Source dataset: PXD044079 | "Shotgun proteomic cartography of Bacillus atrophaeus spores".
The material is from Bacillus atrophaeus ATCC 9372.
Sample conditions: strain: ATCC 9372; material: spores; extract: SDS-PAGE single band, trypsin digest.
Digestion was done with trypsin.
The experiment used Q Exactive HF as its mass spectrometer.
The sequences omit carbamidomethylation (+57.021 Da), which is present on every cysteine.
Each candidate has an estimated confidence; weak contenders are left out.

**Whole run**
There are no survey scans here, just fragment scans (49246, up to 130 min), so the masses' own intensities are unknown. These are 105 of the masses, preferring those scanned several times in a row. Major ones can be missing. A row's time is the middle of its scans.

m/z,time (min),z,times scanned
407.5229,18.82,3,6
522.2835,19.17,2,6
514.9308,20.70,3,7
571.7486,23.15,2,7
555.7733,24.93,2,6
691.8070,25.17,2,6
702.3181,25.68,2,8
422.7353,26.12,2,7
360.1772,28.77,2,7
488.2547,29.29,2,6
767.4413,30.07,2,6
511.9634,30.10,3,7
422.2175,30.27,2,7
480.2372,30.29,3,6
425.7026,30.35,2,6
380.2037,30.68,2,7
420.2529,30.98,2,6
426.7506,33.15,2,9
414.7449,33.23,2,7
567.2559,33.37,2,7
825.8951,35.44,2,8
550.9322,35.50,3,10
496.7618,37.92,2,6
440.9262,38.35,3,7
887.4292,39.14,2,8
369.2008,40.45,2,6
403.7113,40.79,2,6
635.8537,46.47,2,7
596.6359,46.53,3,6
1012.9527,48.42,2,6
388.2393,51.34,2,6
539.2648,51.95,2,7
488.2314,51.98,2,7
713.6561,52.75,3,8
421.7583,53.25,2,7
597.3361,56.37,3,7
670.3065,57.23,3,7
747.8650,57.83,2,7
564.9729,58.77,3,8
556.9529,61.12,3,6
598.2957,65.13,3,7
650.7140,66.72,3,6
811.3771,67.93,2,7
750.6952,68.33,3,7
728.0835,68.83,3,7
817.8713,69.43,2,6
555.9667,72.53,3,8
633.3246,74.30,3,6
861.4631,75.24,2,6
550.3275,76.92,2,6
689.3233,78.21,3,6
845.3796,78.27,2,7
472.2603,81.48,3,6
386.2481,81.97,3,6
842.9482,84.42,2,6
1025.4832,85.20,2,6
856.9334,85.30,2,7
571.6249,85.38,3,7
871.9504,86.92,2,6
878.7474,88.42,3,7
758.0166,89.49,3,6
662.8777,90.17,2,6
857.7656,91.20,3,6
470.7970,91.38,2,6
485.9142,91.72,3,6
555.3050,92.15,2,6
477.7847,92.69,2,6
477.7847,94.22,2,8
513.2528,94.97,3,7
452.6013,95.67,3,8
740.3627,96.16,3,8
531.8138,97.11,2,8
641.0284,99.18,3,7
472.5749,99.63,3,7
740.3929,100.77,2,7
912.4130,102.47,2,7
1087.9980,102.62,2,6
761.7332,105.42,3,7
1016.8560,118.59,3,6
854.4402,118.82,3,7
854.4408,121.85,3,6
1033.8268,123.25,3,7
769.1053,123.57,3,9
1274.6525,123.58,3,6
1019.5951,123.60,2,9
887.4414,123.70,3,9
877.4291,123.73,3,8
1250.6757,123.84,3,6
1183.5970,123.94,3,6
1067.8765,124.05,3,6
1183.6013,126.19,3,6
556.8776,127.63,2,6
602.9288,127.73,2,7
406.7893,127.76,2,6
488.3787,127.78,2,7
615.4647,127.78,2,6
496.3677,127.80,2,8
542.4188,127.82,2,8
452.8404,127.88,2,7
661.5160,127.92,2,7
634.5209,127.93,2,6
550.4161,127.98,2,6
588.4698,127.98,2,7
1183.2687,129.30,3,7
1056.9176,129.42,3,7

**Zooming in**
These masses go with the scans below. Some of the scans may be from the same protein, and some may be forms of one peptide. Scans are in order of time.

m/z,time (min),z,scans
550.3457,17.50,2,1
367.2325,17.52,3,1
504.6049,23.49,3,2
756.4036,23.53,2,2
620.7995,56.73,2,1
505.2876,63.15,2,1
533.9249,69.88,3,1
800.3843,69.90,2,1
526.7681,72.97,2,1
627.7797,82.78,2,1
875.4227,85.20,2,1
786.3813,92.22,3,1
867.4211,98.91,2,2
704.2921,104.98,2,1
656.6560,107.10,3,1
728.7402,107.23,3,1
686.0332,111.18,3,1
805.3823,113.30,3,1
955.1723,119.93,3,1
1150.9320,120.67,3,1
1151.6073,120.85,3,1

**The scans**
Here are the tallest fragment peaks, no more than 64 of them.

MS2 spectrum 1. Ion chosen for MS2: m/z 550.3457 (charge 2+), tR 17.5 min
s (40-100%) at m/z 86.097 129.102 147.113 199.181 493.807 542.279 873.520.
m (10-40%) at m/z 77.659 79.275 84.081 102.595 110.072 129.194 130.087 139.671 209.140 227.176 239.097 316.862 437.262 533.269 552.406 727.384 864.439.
Peak labels: 84.081 is imm(K-NH3), 86.097 is imm(L/I), 129.102 is y1-H2O+, 130.087 is y1-NH3+, 147.113 is y1+, 199.181 is a2+, 227.176 is b2+, 437.262 is y8++, 493.807 is y9++, 873.520 is y8+
Likeliest peptide: ILGNGKLEKK - strong
Source protein: Large ribosomal subunit protein uL15 (rplO, A0ABN3ZFF4)

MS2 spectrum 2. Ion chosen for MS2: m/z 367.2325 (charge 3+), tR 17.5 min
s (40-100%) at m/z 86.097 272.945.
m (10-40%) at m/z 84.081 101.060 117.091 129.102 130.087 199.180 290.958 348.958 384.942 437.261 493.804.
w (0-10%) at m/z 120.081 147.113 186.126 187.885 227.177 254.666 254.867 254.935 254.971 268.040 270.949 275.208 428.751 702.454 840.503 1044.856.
Same neutral mass as scan 1, at another charge and at about the same time. Recurring here: scan 1's b2+, y1+, y8++ and y9++.
Peak labels: 84.081 is imm(K-NH3), 86.097 is imm(L/I), 129.102 is y1-H2O+, 130.087 is y1-NH3+, 147.113 is y1+, 186.126 is internal GK, 199.180 is a2+, 227.177 is b2+, 275.208 is y2+, 428.751 is y8-NH3++, 437.261 is y8++, 493.804 is y9++, 702.454 is y6+
Likeliest peptide: ILGNGKLEKK - very strong
Source protein: Large ribosomal subunit protein uL15 (rplO, A0ABN3ZFF4)

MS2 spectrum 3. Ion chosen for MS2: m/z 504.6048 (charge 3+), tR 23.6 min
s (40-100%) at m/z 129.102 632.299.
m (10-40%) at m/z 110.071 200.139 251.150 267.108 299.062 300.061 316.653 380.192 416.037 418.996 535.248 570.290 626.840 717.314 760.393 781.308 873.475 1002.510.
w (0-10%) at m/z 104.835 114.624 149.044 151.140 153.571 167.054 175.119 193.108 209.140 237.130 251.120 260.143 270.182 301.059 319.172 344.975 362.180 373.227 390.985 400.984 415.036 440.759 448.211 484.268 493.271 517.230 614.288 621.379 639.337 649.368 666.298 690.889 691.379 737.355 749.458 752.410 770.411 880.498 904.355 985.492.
Peak labels: 110.071 is imm(H), 175.119 is y1+, 251.150 is internal LH, 260.143 is b2+, 267.108 is internal HE, 316.653 is y6++, 319.172 is y3+, 362.180 is internal LHE-H2O, 373.227 is b3+, 380.192 is internal LHE, 440.759 is b7++, 448.211 is y4+, 517.230 is y5-H2O+, 535.248 is y5+, 570.290 is y10++, 614.288 is y6-H2O+, 626.840 is y11++, 632.299 is y6+, 639.337 is b5+, 690.889 is y12++, 752.410 is b6+, 760.393 is y7+, 873.475 is y8+, 880.498 is b7+, 985.492 is y9-NH3+, 1002.510 is y9+
Likeliest peptide: MKLHELKPSEGSR - very strong
Source protein: Large ribosomal subunit protein uL15 (rplO, A0ABN3ZFF4)

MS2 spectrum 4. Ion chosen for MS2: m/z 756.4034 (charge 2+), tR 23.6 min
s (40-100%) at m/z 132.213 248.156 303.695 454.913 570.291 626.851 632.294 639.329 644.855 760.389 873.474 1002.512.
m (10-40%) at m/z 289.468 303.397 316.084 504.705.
The same neutral mass as scan 3, at another charge and at about the same time. Shared peaks include that scan's b5+, y6+, y7+, y8+, y9+ and y10++.
Peak labels: 570.291 is y10++, 632.294 is y6+, 639.329 is b5+, 760.389 is y7+, 873.474 is y8+, 1002.512 is y9+
Likeliest peptide: MKLHELKPSEGSR - strong
Source protein: Large ribosomal subunit protein uL15 (rplO, A0ABN3ZFF4)

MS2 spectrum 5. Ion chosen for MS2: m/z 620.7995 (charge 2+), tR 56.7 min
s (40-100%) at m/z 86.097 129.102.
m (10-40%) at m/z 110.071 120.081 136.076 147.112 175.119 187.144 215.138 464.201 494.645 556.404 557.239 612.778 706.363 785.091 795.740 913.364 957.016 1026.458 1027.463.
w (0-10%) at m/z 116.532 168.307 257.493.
Peak labels: 86.097 is imm(L/I), 129.102 is y1-H2O+, 147.112 is y1+, 187.144 is a2+, 215.138 is b2+, 913.364 is y8+, 1026.458 is y9+, 1027.463 is y9+ 13C
Likeliest peptide: ITIDSATM(ox)MNK - weak; else ITIDSATMM(ox)NK - very weak
Same sequence; the site is what is uncertain.
Source protein: 1-deoxy-D-xylulose 5-phosphate reductoisomerase (dxr, A0ABM5LWK5)

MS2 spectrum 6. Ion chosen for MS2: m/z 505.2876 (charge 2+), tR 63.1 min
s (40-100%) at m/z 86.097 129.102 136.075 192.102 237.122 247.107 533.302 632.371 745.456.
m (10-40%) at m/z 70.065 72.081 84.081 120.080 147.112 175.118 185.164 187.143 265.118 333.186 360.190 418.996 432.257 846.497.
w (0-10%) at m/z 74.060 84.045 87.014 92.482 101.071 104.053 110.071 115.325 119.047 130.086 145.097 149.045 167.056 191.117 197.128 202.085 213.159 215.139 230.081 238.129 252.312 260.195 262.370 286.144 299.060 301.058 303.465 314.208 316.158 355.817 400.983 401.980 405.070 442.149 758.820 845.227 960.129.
Peak labels: 72.081 is imm(V), 74.060 is imm(T), 86.097 is imm(L/I), 136.075 is imm(Y), 175.118 is y1+, 185.164 is internal LV-CO, 187.143 is internal TL-CO, 197.128 is internal TL-H2O, 213.159 is internal LV, 215.139 is internal TL, 237.122 is a2+, 247.107 is b2-H2O+, 265.118 is b2+, 314.208 is internal TLV, 316.158 is y3-NH3+, 333.186 is y3+, 360.190 is b3-H2O+, 432.257 is y4+, 533.302 is y5+, 632.371 is y6+, 745.456 is y7+, 846.497 is y8+
Likeliest peptide: YTLVTVSAR - very strong
Source protein: DNA-directed RNA polymerase subunit omega (rpoZ, A0ABM5LWD4)

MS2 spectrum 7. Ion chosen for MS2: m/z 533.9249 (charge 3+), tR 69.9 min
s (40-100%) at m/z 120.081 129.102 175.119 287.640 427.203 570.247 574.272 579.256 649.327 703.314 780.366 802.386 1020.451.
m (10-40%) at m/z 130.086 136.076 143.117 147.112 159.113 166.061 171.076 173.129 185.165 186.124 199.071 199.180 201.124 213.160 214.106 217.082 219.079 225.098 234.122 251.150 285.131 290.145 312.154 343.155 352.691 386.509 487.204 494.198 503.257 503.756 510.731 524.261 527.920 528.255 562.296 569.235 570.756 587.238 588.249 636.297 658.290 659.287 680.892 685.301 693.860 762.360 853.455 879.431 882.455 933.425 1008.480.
Peak labels: 120.081 is imm(F), 173.129 is internal SI-CO, 175.119 is y1+, 199.071 is b2-H2O+, 201.124 is internal SI, 214.106 is y3++, 217.082 is b2+, 219.079 is internal SM, 225.098 is internal HS, 251.150 is internal IH, 287.640 is y4++, 290.145 is y2+, 312.154 is b3-H2O+, 343.155 is y5-H2O++, 427.203 is y3+, 510.731 is y8++, 527.920 is p-H2O+++, 528.255 is p-H2O+++ 13C, 562.296 is b5-H2O+, 574.272 is y4+, 579.256 is y9++, 649.327 is b6-H2O+, 685.301 is y5-H2O+, 703.314 is y5+, 780.366 is b7-H2O+, 802.386 is y6+, 879.431 is b8-H2O+, 933.425 is y7+, 1008.480 is b9-H2O+, 1020.451 is y8+
Likeliest peptide: ESIIHSMVEFHDR - very strong
Source protein: 1-deoxy-D-xylulose 5-phosphate reductoisomerase (dxr, A0ABM5LWK5)

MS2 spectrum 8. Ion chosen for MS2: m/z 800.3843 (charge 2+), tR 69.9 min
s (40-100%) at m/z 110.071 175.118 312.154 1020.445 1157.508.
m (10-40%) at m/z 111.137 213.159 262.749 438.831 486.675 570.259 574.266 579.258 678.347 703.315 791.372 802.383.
The same neutral mass as scan 7, in a different charge state and at about the same time. The peaks in common include that scan's y1+, y4+, y5+, y6+, y8+ and y9++.
Peak labels: 110.071 is imm(H), 175.118 is y1+, 312.154 is b3-H2O+, 570.259 is y9-H2O++, 574.266 is y4+, 579.258 is y9++, 703.315 is y5+, 791.372 is p-H2O++, 802.383 is y6+, 1020.445 is y8+, 1157.508 is y9+
Likeliest peptide: ESIIHSMVEFHDR - very strong
Source protein: 1-deoxy-D-xylulose 5-phosphate reductoisomerase (dxr, A0ABM5LWK5)

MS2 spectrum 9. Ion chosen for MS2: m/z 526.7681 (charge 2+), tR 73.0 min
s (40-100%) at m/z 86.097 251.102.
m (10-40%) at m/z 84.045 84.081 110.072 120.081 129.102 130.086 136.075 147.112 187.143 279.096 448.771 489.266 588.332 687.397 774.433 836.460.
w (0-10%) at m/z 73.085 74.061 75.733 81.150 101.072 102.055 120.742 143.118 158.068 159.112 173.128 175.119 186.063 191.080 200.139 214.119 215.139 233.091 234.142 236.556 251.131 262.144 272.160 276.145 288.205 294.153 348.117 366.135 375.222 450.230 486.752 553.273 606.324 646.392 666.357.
Peak labels: 84.081 is imm(K-NH3), 86.097 is imm(L/I), 129.102 is y1-H2O+, 130.086 is y1-NH3+, 136.075 is imm(Y), 147.112 is y1+, 214.119 is internal VN, 251.102 is a2+, 279.096 is b2+, 348.117 is b3-H2O+, 375.222 is y3+, 489.266 is y4+, 588.332 is y5+, 687.397 is y6+, 774.433 is y7+
Likeliest peptide: DYSVVNLDK - very strong
Source protein: Large ribosomal subunit protein uL15 (rplO, A0ABN3ZFF4)
Apparently also in the isolation window: TLGLIYSQR/2 at m/z 525.80, with 175.119 is y1+, 215.139 is b2+, 272.160 is b3+, 553.273 is y4+, 666.357 is y5+, 836.460 is y7+

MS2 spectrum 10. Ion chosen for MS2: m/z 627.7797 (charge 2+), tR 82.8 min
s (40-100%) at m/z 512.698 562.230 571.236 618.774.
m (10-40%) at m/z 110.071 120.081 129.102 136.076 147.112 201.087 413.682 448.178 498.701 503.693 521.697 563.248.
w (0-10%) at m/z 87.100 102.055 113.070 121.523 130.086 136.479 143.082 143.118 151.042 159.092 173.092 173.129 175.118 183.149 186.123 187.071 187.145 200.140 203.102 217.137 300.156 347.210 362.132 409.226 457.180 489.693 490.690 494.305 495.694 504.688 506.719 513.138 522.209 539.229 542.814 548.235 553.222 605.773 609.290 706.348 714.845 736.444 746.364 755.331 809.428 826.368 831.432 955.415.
Peak labels: 102.055 is a1+, 173.092 is a2+, 201.087 is b2+, 300.156 is b3+, 618.774 is p-H2O++, 755.331 is y8+, 826.368 is y9+, 955.415 is y10+
Likeliest peptide: EAVEAAGGTAEVI plus a calcium ion in place of two protons (+37.947 Da), site not determined - very weak
Source protein: Large ribosomal subunit protein uL15 (rplO, A0ABN3ZFF4), if the peptide is right

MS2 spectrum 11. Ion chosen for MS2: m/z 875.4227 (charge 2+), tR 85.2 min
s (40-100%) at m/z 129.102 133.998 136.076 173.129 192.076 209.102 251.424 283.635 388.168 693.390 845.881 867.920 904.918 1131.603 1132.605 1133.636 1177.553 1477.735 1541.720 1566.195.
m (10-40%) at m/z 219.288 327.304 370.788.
Peak labels: 209.102 is b2+, 1477.735 is y13-CH4SO+, 1541.720 is y13+
Likeliest peptide: AHPDQFQLVSM(ox)TFGR - weak
Source protein: 1-deoxy-D-xylulose 5-phosphate reductoisomerase (dxr, A0ABM5LWK5), if the peptide is right

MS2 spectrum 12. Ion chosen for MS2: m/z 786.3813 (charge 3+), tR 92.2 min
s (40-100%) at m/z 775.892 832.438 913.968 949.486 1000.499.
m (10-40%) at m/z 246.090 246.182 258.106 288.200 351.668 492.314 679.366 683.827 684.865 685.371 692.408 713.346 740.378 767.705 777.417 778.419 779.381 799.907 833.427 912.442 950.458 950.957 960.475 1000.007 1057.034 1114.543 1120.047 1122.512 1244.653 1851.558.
Peak labels: 684.865 is y12++, 685.371 is y12++ 13C, 799.907 is y14++, 950.458 is y16++, 950.957 is y16++ 13C, 960.475 is y8+, 1122.512 is y19++
Likeliest peptide: ISEQDWDDPVIVDRQDEIGK - moderate
Source protein: histidine kinase (BATR1942_14420, A0ABM5M186), if the peptide is right

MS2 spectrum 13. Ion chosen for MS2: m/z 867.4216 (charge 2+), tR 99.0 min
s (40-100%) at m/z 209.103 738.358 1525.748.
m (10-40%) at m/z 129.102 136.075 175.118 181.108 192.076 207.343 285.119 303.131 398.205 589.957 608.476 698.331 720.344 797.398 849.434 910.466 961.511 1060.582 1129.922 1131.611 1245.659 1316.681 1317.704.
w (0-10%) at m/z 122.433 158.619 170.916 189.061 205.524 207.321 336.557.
Peak labels: 175.118 is y1+, 181.108 is a2+, 209.103 is b2+, 698.331 is y6+, 797.398 is y7+, 1525.748 is y13+
Likeliest peptide: AHPDQFQLVSMTFGR - strong
Source protein: 1-deoxy-D-xylulose 5-phosphate reductoisomerase (dxr, A0ABM5LWK5)
Apparently also in the isolation window: SNTLANAVGVLKEEMR/2 at m/z 866.46, with 303.131 is b3+, 961.511 is y8+, 1060.582 is y9+, 1131.611 is y10+, 1245.659 is y11+

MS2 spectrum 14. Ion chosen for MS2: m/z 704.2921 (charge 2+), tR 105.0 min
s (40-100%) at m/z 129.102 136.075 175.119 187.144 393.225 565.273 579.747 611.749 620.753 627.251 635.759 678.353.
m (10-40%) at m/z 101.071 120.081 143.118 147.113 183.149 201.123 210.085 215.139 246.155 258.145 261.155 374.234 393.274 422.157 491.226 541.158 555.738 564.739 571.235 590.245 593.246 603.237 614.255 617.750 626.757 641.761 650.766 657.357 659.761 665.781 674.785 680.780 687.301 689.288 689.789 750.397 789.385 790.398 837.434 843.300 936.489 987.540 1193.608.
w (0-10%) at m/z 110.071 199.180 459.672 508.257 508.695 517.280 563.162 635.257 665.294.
Peak labels: none made
Likeliest peptide: unknown

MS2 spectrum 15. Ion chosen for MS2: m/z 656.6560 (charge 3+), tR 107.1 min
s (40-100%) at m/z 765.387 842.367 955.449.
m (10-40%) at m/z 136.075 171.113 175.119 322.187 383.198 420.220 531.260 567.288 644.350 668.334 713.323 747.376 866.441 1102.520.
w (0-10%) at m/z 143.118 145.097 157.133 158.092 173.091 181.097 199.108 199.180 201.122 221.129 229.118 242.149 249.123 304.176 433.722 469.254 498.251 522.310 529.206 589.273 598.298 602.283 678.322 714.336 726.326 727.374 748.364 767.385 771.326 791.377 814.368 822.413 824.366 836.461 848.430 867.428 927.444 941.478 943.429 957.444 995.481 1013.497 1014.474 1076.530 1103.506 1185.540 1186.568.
Peak labels: 157.133 is a2+, 158.092 is y1-NH3+, 171.113 is internal TP-CO, 175.119 is y1+, 181.097 is internal TP-H2O, 199.108 is internal TP, 221.129 is internal FT-CO, 249.123 is internal FT, 304.176 is b3-H2O+, 322.187 is b3+, 383.198 is y7++, 420.220 is y4+, 433.722 is y8++, 469.254 is b4+, 498.251 is y9-H2O++, 529.206 is internal HFED, 567.288 is y5+, 598.298 is b5+, 602.283 is b10++, 668.334 is y6+, 713.323 is b6+, 747.376 is y7-H2O+, 748.364 is y7-NH3+, 765.387 is y7+, 814.368 is a7+, 842.367 is b7+, 848.430 is y8-H2O+, 866.441 is y8+, 955.449 is b8+, 1013.497 is y9+, 1102.520 is b9+
Likeliest peptide: AIHFEDELFTPTFSASR - very strong
Source protein: Citrate synthase (BATR1942_02320, A0ABM5LU94)

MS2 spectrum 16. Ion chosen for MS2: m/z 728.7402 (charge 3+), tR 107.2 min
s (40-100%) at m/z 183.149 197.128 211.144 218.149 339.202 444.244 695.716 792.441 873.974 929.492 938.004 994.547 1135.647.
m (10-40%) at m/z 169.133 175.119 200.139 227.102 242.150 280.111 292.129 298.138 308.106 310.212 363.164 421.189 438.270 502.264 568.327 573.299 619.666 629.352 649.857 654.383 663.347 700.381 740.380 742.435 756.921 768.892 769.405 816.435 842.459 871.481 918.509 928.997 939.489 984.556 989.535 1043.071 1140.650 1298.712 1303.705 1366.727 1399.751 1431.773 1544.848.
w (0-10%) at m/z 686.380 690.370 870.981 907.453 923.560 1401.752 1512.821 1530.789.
Peak labels: 169.133 is a2+, 183.149 is internal PI-CO, 197.128 is b2+, 200.139 is y2-H2O+, 211.144 is internal PI, 218.149 is y2+, 227.102 is internal PE, 242.150 is internal IQ, 292.129 is internal QY, 298.138 is internal PEA, 310.212 is b3+, 339.202 is internal PIQ, 363.164 is internal QYA, 438.270 is b4+, 444.244 is y4+, 502.264 is internal PIQY, 568.327 is y10++, 573.299 is internal PIQYA, 649.857 is y11++, 654.383 is y6+, 686.380 is internal PIQYAL, 695.716 is y18+++, 700.381 is y12++, 756.921 is y13++, 792.441 is y14++, 870.981 is b15++, 873.974 is y15++, 923.560 is y8+, 928.997 is y16-H2O++, 929.492 is y16-NH3++, 938.004 is y16++, 994.547 is y17++, 1043.071 is y18++, 1135.647 is y10+, 1298.712 is y11+, 1399.751 is y12+
Likeliest peptide: VPIQYALTYPDRLPLPEAK - very strong
Source protein: 1-deoxy-D-xylulose 5-phosphate reductoisomerase (dxr, A0ABM5LWK5)

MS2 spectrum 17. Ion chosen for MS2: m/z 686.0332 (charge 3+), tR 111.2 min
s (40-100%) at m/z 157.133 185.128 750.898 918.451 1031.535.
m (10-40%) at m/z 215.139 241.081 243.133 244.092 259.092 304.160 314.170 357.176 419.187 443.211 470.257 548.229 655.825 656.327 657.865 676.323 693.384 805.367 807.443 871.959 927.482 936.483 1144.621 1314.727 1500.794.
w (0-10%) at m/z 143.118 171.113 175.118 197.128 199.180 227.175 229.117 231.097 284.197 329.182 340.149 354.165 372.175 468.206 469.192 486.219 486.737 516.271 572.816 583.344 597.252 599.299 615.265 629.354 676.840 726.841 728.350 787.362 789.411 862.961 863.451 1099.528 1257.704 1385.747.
Peak labels: 143.118 is internal GL-CO, 157.133 is a2+, 171.113 is internal GL, 185.128 is b2+, 199.180 is internal LL-CO, 215.139 is internal LE-CO, 227.175 is internal LL, 229.117 is internal ID, 231.097 is internal EE-CO, 241.081 is internal EE-H2O, 243.133 is internal LE, 244.092 is internal DAG, 259.092 is internal EE, 284.197 is internal GLL, 304.160 is y2+, 314.170 is b3+, 354.165 is internal LEE-H2O, 357.176 is internal IDAG, 372.175 is internal LEE, 419.187 is y3+, 443.211 is b4+, 516.271 is y8++, 548.229 is y4+, 572.816 is y9++, 629.354 is y10++, 657.865 is y11++, 676.323 is y5+, 693.384 is y12++, 750.898 is y13++, 787.362 is y6-H2O+, 805.367 is y6+, 807.443 is y14++, 862.961 is y15-H2O++, 863.451 is y15-NH3++, 871.959 is y15++, 918.451 is y7+, 927.482 is y16-H2O++, 936.483 is y16++, 1031.535 is y8+, 1144.621 is y9+, 1257.704 is y10+, 1314.727 is y11+, 1385.747 is y12+, 1500.794 is y13+
Likeliest peptide: ALEEIDAGLLLIEKEDRE - very strong
Source protein: DNA-directed RNA polymerase subunit omega (rpoZ, A0ABM5LWD4)

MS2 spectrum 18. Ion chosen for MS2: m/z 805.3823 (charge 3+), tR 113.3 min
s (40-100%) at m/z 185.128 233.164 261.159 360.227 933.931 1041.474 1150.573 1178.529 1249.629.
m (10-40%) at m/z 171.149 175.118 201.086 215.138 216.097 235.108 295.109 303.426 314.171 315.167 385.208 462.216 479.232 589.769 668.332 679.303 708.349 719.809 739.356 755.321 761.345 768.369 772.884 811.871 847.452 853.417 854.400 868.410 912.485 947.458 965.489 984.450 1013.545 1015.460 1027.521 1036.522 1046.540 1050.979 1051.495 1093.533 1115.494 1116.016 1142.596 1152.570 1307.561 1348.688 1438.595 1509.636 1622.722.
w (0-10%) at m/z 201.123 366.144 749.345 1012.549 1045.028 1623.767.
Peak labels: 175.118 is y1+, 185.128 is b2+, 201.086 is internal EA, 235.108 is internal AY, 295.109 is internal YM, 314.171 is b3+, 366.144 is internal AYM, 385.208 is b4+, 479.232 is internal AYMI, 589.769 is y11++, 668.332 is y6+, 679.303 is b6+, 719.809 is y13++, 739.356 is y7+, 755.321 is y14++, 811.871 is y15++, 853.417 is y8+, 868.410 is y16++, 933.931 is y17++, 984.450 is y9+, 1015.460 is y18++, 1041.474 is y10+, 1050.979 is y19++, 1115.494 is y20++, 1178.529 is y11+, 1307.561 is y12+, 1438.595 is y13+, 1509.636 is y14+, 1622.722 is y15+
Likeliest peptide: ALEAYMILAMEHGMNASTFSAR - very strong
Source protein: Citrate synthase (BATR1942_02320, A0ABM5LU94)

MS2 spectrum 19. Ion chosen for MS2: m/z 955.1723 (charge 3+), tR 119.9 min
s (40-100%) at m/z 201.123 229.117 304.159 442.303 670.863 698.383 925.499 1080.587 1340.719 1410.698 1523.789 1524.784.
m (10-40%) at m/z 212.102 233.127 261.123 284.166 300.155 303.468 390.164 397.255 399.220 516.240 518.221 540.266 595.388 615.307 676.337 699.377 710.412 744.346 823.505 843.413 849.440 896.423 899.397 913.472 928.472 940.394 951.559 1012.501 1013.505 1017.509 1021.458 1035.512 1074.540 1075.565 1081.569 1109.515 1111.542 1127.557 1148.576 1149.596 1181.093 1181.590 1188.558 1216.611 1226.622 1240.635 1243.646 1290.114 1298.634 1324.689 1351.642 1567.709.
Peak labels: 284.166 is y2+, 300.155 is b3+, 390.164 is internal PYE, 397.255 is y3+, 399.220 is b4+, 518.221 is internal PYEQ, 595.388 is y5+, 670.863 is y11++, 710.412 is y6+, 823.505 is y7+, 849.440 is b8+, 951.559 is y8+, 1012.501 is b17-NH3++, 1017.509 is b9-H2O+, 1035.512 is b9+, 1080.587 is y9+, 1226.622 is y10-NH3+, 1243.646 is y10+, 1340.719 is y11+, 1410.698 is b12+, 1523.789 is b13+, 1524.784 is b13+ 13C
Likeliest peptide: GLEVIEAHWLFDIPYEQIDVVLHK - very strong
Source protein: 1-deoxy-D-xylulose 5-phosphate reductoisomerase (dxr, A0ABM5LWK5)

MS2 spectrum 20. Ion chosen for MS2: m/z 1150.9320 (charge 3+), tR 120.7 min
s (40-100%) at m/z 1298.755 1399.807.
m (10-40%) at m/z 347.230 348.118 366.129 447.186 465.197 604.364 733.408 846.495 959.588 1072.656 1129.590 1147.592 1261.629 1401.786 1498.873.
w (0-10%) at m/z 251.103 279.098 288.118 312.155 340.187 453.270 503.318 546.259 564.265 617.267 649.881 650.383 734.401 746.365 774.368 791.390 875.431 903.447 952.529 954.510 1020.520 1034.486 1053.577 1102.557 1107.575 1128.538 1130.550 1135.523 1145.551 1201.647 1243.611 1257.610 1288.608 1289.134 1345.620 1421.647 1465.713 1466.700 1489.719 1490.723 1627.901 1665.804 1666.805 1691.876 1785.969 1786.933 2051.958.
Peak labels: 251.103 is a2+, 279.098 is b2+, 288.118 is internal EGT, 340.187 is internal PEL, 347.230 is y3+, 348.118 is b3-H2O+, 366.129 is b3+, 447.186 is b4-H2O+, 453.270 is internal PELL, 465.197 is b4+, 503.318 is y5+, 546.259 is b5-H2O+, 564.265 is b5+, 604.364 is y6+, 649.881 is y12++, 650.383 is y12++ 13C, 733.408 is y7+, 774.368 is b7-NH3+, 791.390 is b7+, 846.495 is y8+, 903.447 is b17-H2O++, 959.588 is y9+, 1072.656 is y10+, 1129.590 is b10-H2O+, 1147.592 is b10+, 1243.611 is b11-H2O+, 1261.629 is b11+, 1298.755 is y12+, 1399.807 is y13+, 1465.713 is b13+, 1498.873 is y14+, 1627.901 is y15+, 1665.804 is b15+, 1666.805 is b15+ 13C, 1785.969 is y17+, 2051.958 is b19+
Likeliest peptide: DYSVVNLDKLNGFAEGTEVTPELLLETGVISK - very strong
Source protein: Large ribosomal subunit protein uL15 (rplO, A0ABN3ZFF4)

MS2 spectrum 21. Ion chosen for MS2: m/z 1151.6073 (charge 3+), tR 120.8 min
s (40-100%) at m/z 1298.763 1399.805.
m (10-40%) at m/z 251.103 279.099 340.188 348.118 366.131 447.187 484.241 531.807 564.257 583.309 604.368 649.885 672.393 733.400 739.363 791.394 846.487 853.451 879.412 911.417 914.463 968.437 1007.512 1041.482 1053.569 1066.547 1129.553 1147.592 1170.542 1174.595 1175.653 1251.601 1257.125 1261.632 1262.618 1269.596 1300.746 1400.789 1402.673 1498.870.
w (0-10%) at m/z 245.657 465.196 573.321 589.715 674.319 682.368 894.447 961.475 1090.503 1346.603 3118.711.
Peak labels: 251.103 is a2+, 279.099 is b2+, 340.188 is internal PEL, 348.118 is b3-H2O+, 366.131 is b3+, 447.187 is b4-H2O+, 465.196 is b4+, 564.257 is b5+, 604.368 is y6+, 649.885 is y12++, 733.400 is y7+, 791.394 is b7+, 846.487 is y8+, 968.437 is b18-NH3++, 1147.592 is b10+, 1261.632 is b11+, 1298.763 is y12+, 1399.805 is y13+, 1498.870 is y14+
Likeliest peptide: DYSVVNLDKLNGFAEGTEVTPELLLETGVISK at M+2 - moderate; else DYSVVNLDKLN(deam)GFAEGTEVTPELLLETGVISK at M+1 - very weak
The extra dalton could be deamidation or an isotope peak.
Source protein: Large ribosomal subunit protein uL15 (rplO, A0ABN3ZFF4)

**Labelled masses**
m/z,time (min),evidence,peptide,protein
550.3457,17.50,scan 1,ILGNGKLEKK,rplO
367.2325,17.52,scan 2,ILGNGKLEKK,rplO
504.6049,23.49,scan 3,MKLHELKPSEGSR,rplO
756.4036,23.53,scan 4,MKLHELKPSEGSR,rplO
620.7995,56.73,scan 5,ITIDSATM(ox)MNK (site uncertain),dxr
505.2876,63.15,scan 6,YTLVTVSAR,rpoZ
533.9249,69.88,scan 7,ESIIHSMVEFHDR,dxr
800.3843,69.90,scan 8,ESIIHSMVEFHDR,dxr
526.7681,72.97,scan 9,DYSVVNLDK,rplO
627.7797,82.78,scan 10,EAVEAAGGTAEVI with a calcium ion in place of two protons (+37.947 Da) (unlocalised) (only a guess),"rplO, if the peptide is right"
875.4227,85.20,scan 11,AHPDQFQLVSM(ox)TFGR (uncertain),"dxr, if the peptide is right"
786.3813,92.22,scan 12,ISEQDWDDPVIVDRQDEIGK (uncertain),"histidine kinase (A0ABM5M186), if the peptide is right"
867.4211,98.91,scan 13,AHPDQFQLVSMTFGR,dxr
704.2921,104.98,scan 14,unassigned,-
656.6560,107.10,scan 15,AIHFEDELFTPTFSASR,Citrate synthase (A0ABM5LU94)
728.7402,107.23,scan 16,VPIQYALTYPDRLPLPEAK,dxr
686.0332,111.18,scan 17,ALEEIDAGLLLIEKEDRE,rpoZ
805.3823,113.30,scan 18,ALEAYMILAMEHGMNASTFSAR,Citrate synthase (A0ABM5LU94)
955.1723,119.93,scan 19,GLEVIEAHWLFDIPYEQIDVVLHK,dxr
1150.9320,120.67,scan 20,DYSVVNLDKLNGFAEGTEVTPELLLETGVISK,rplO
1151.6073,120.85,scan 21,DYSVVNLDKLNGFAEGTEVTPELLLETGVISK at M+2 (uncertain),rplO

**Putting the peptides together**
- Scans 1, 2, 3, 4, 9, 20 and 21: 4 peptides of Large ribosomal subunit protein uL15 (rplO, A0ABN3ZFF4). These scans cover residues 1-13, 73-104 and 111-120 of its 146 residues. Scan 10 may belong here too.
- Scans 5, 7, 8, 13, 16 and 19: 5 peptides of 1-deoxy-D-xylulose 5-phosphate reductoisomerase (dxr, A0ABM5LWK5). These scans cover residues 23-37, 206-253 and 266-284 of its 383 residues. Scan 11 may belong here too.
- Scans 6 and 17: 2 peptides of DNA-directed RNA polymerase subunit omega (rpoZ, A0ABM5LWD4). These scans cover residues 17-25 and 50-67 of its 67 residues.
- Scans 15 and 18: 2 peptides of Citrate synthase (BATR1942_02320, A0ABM5LU94). These scans cover residues 167-188 and 316-332 of its 362 residues.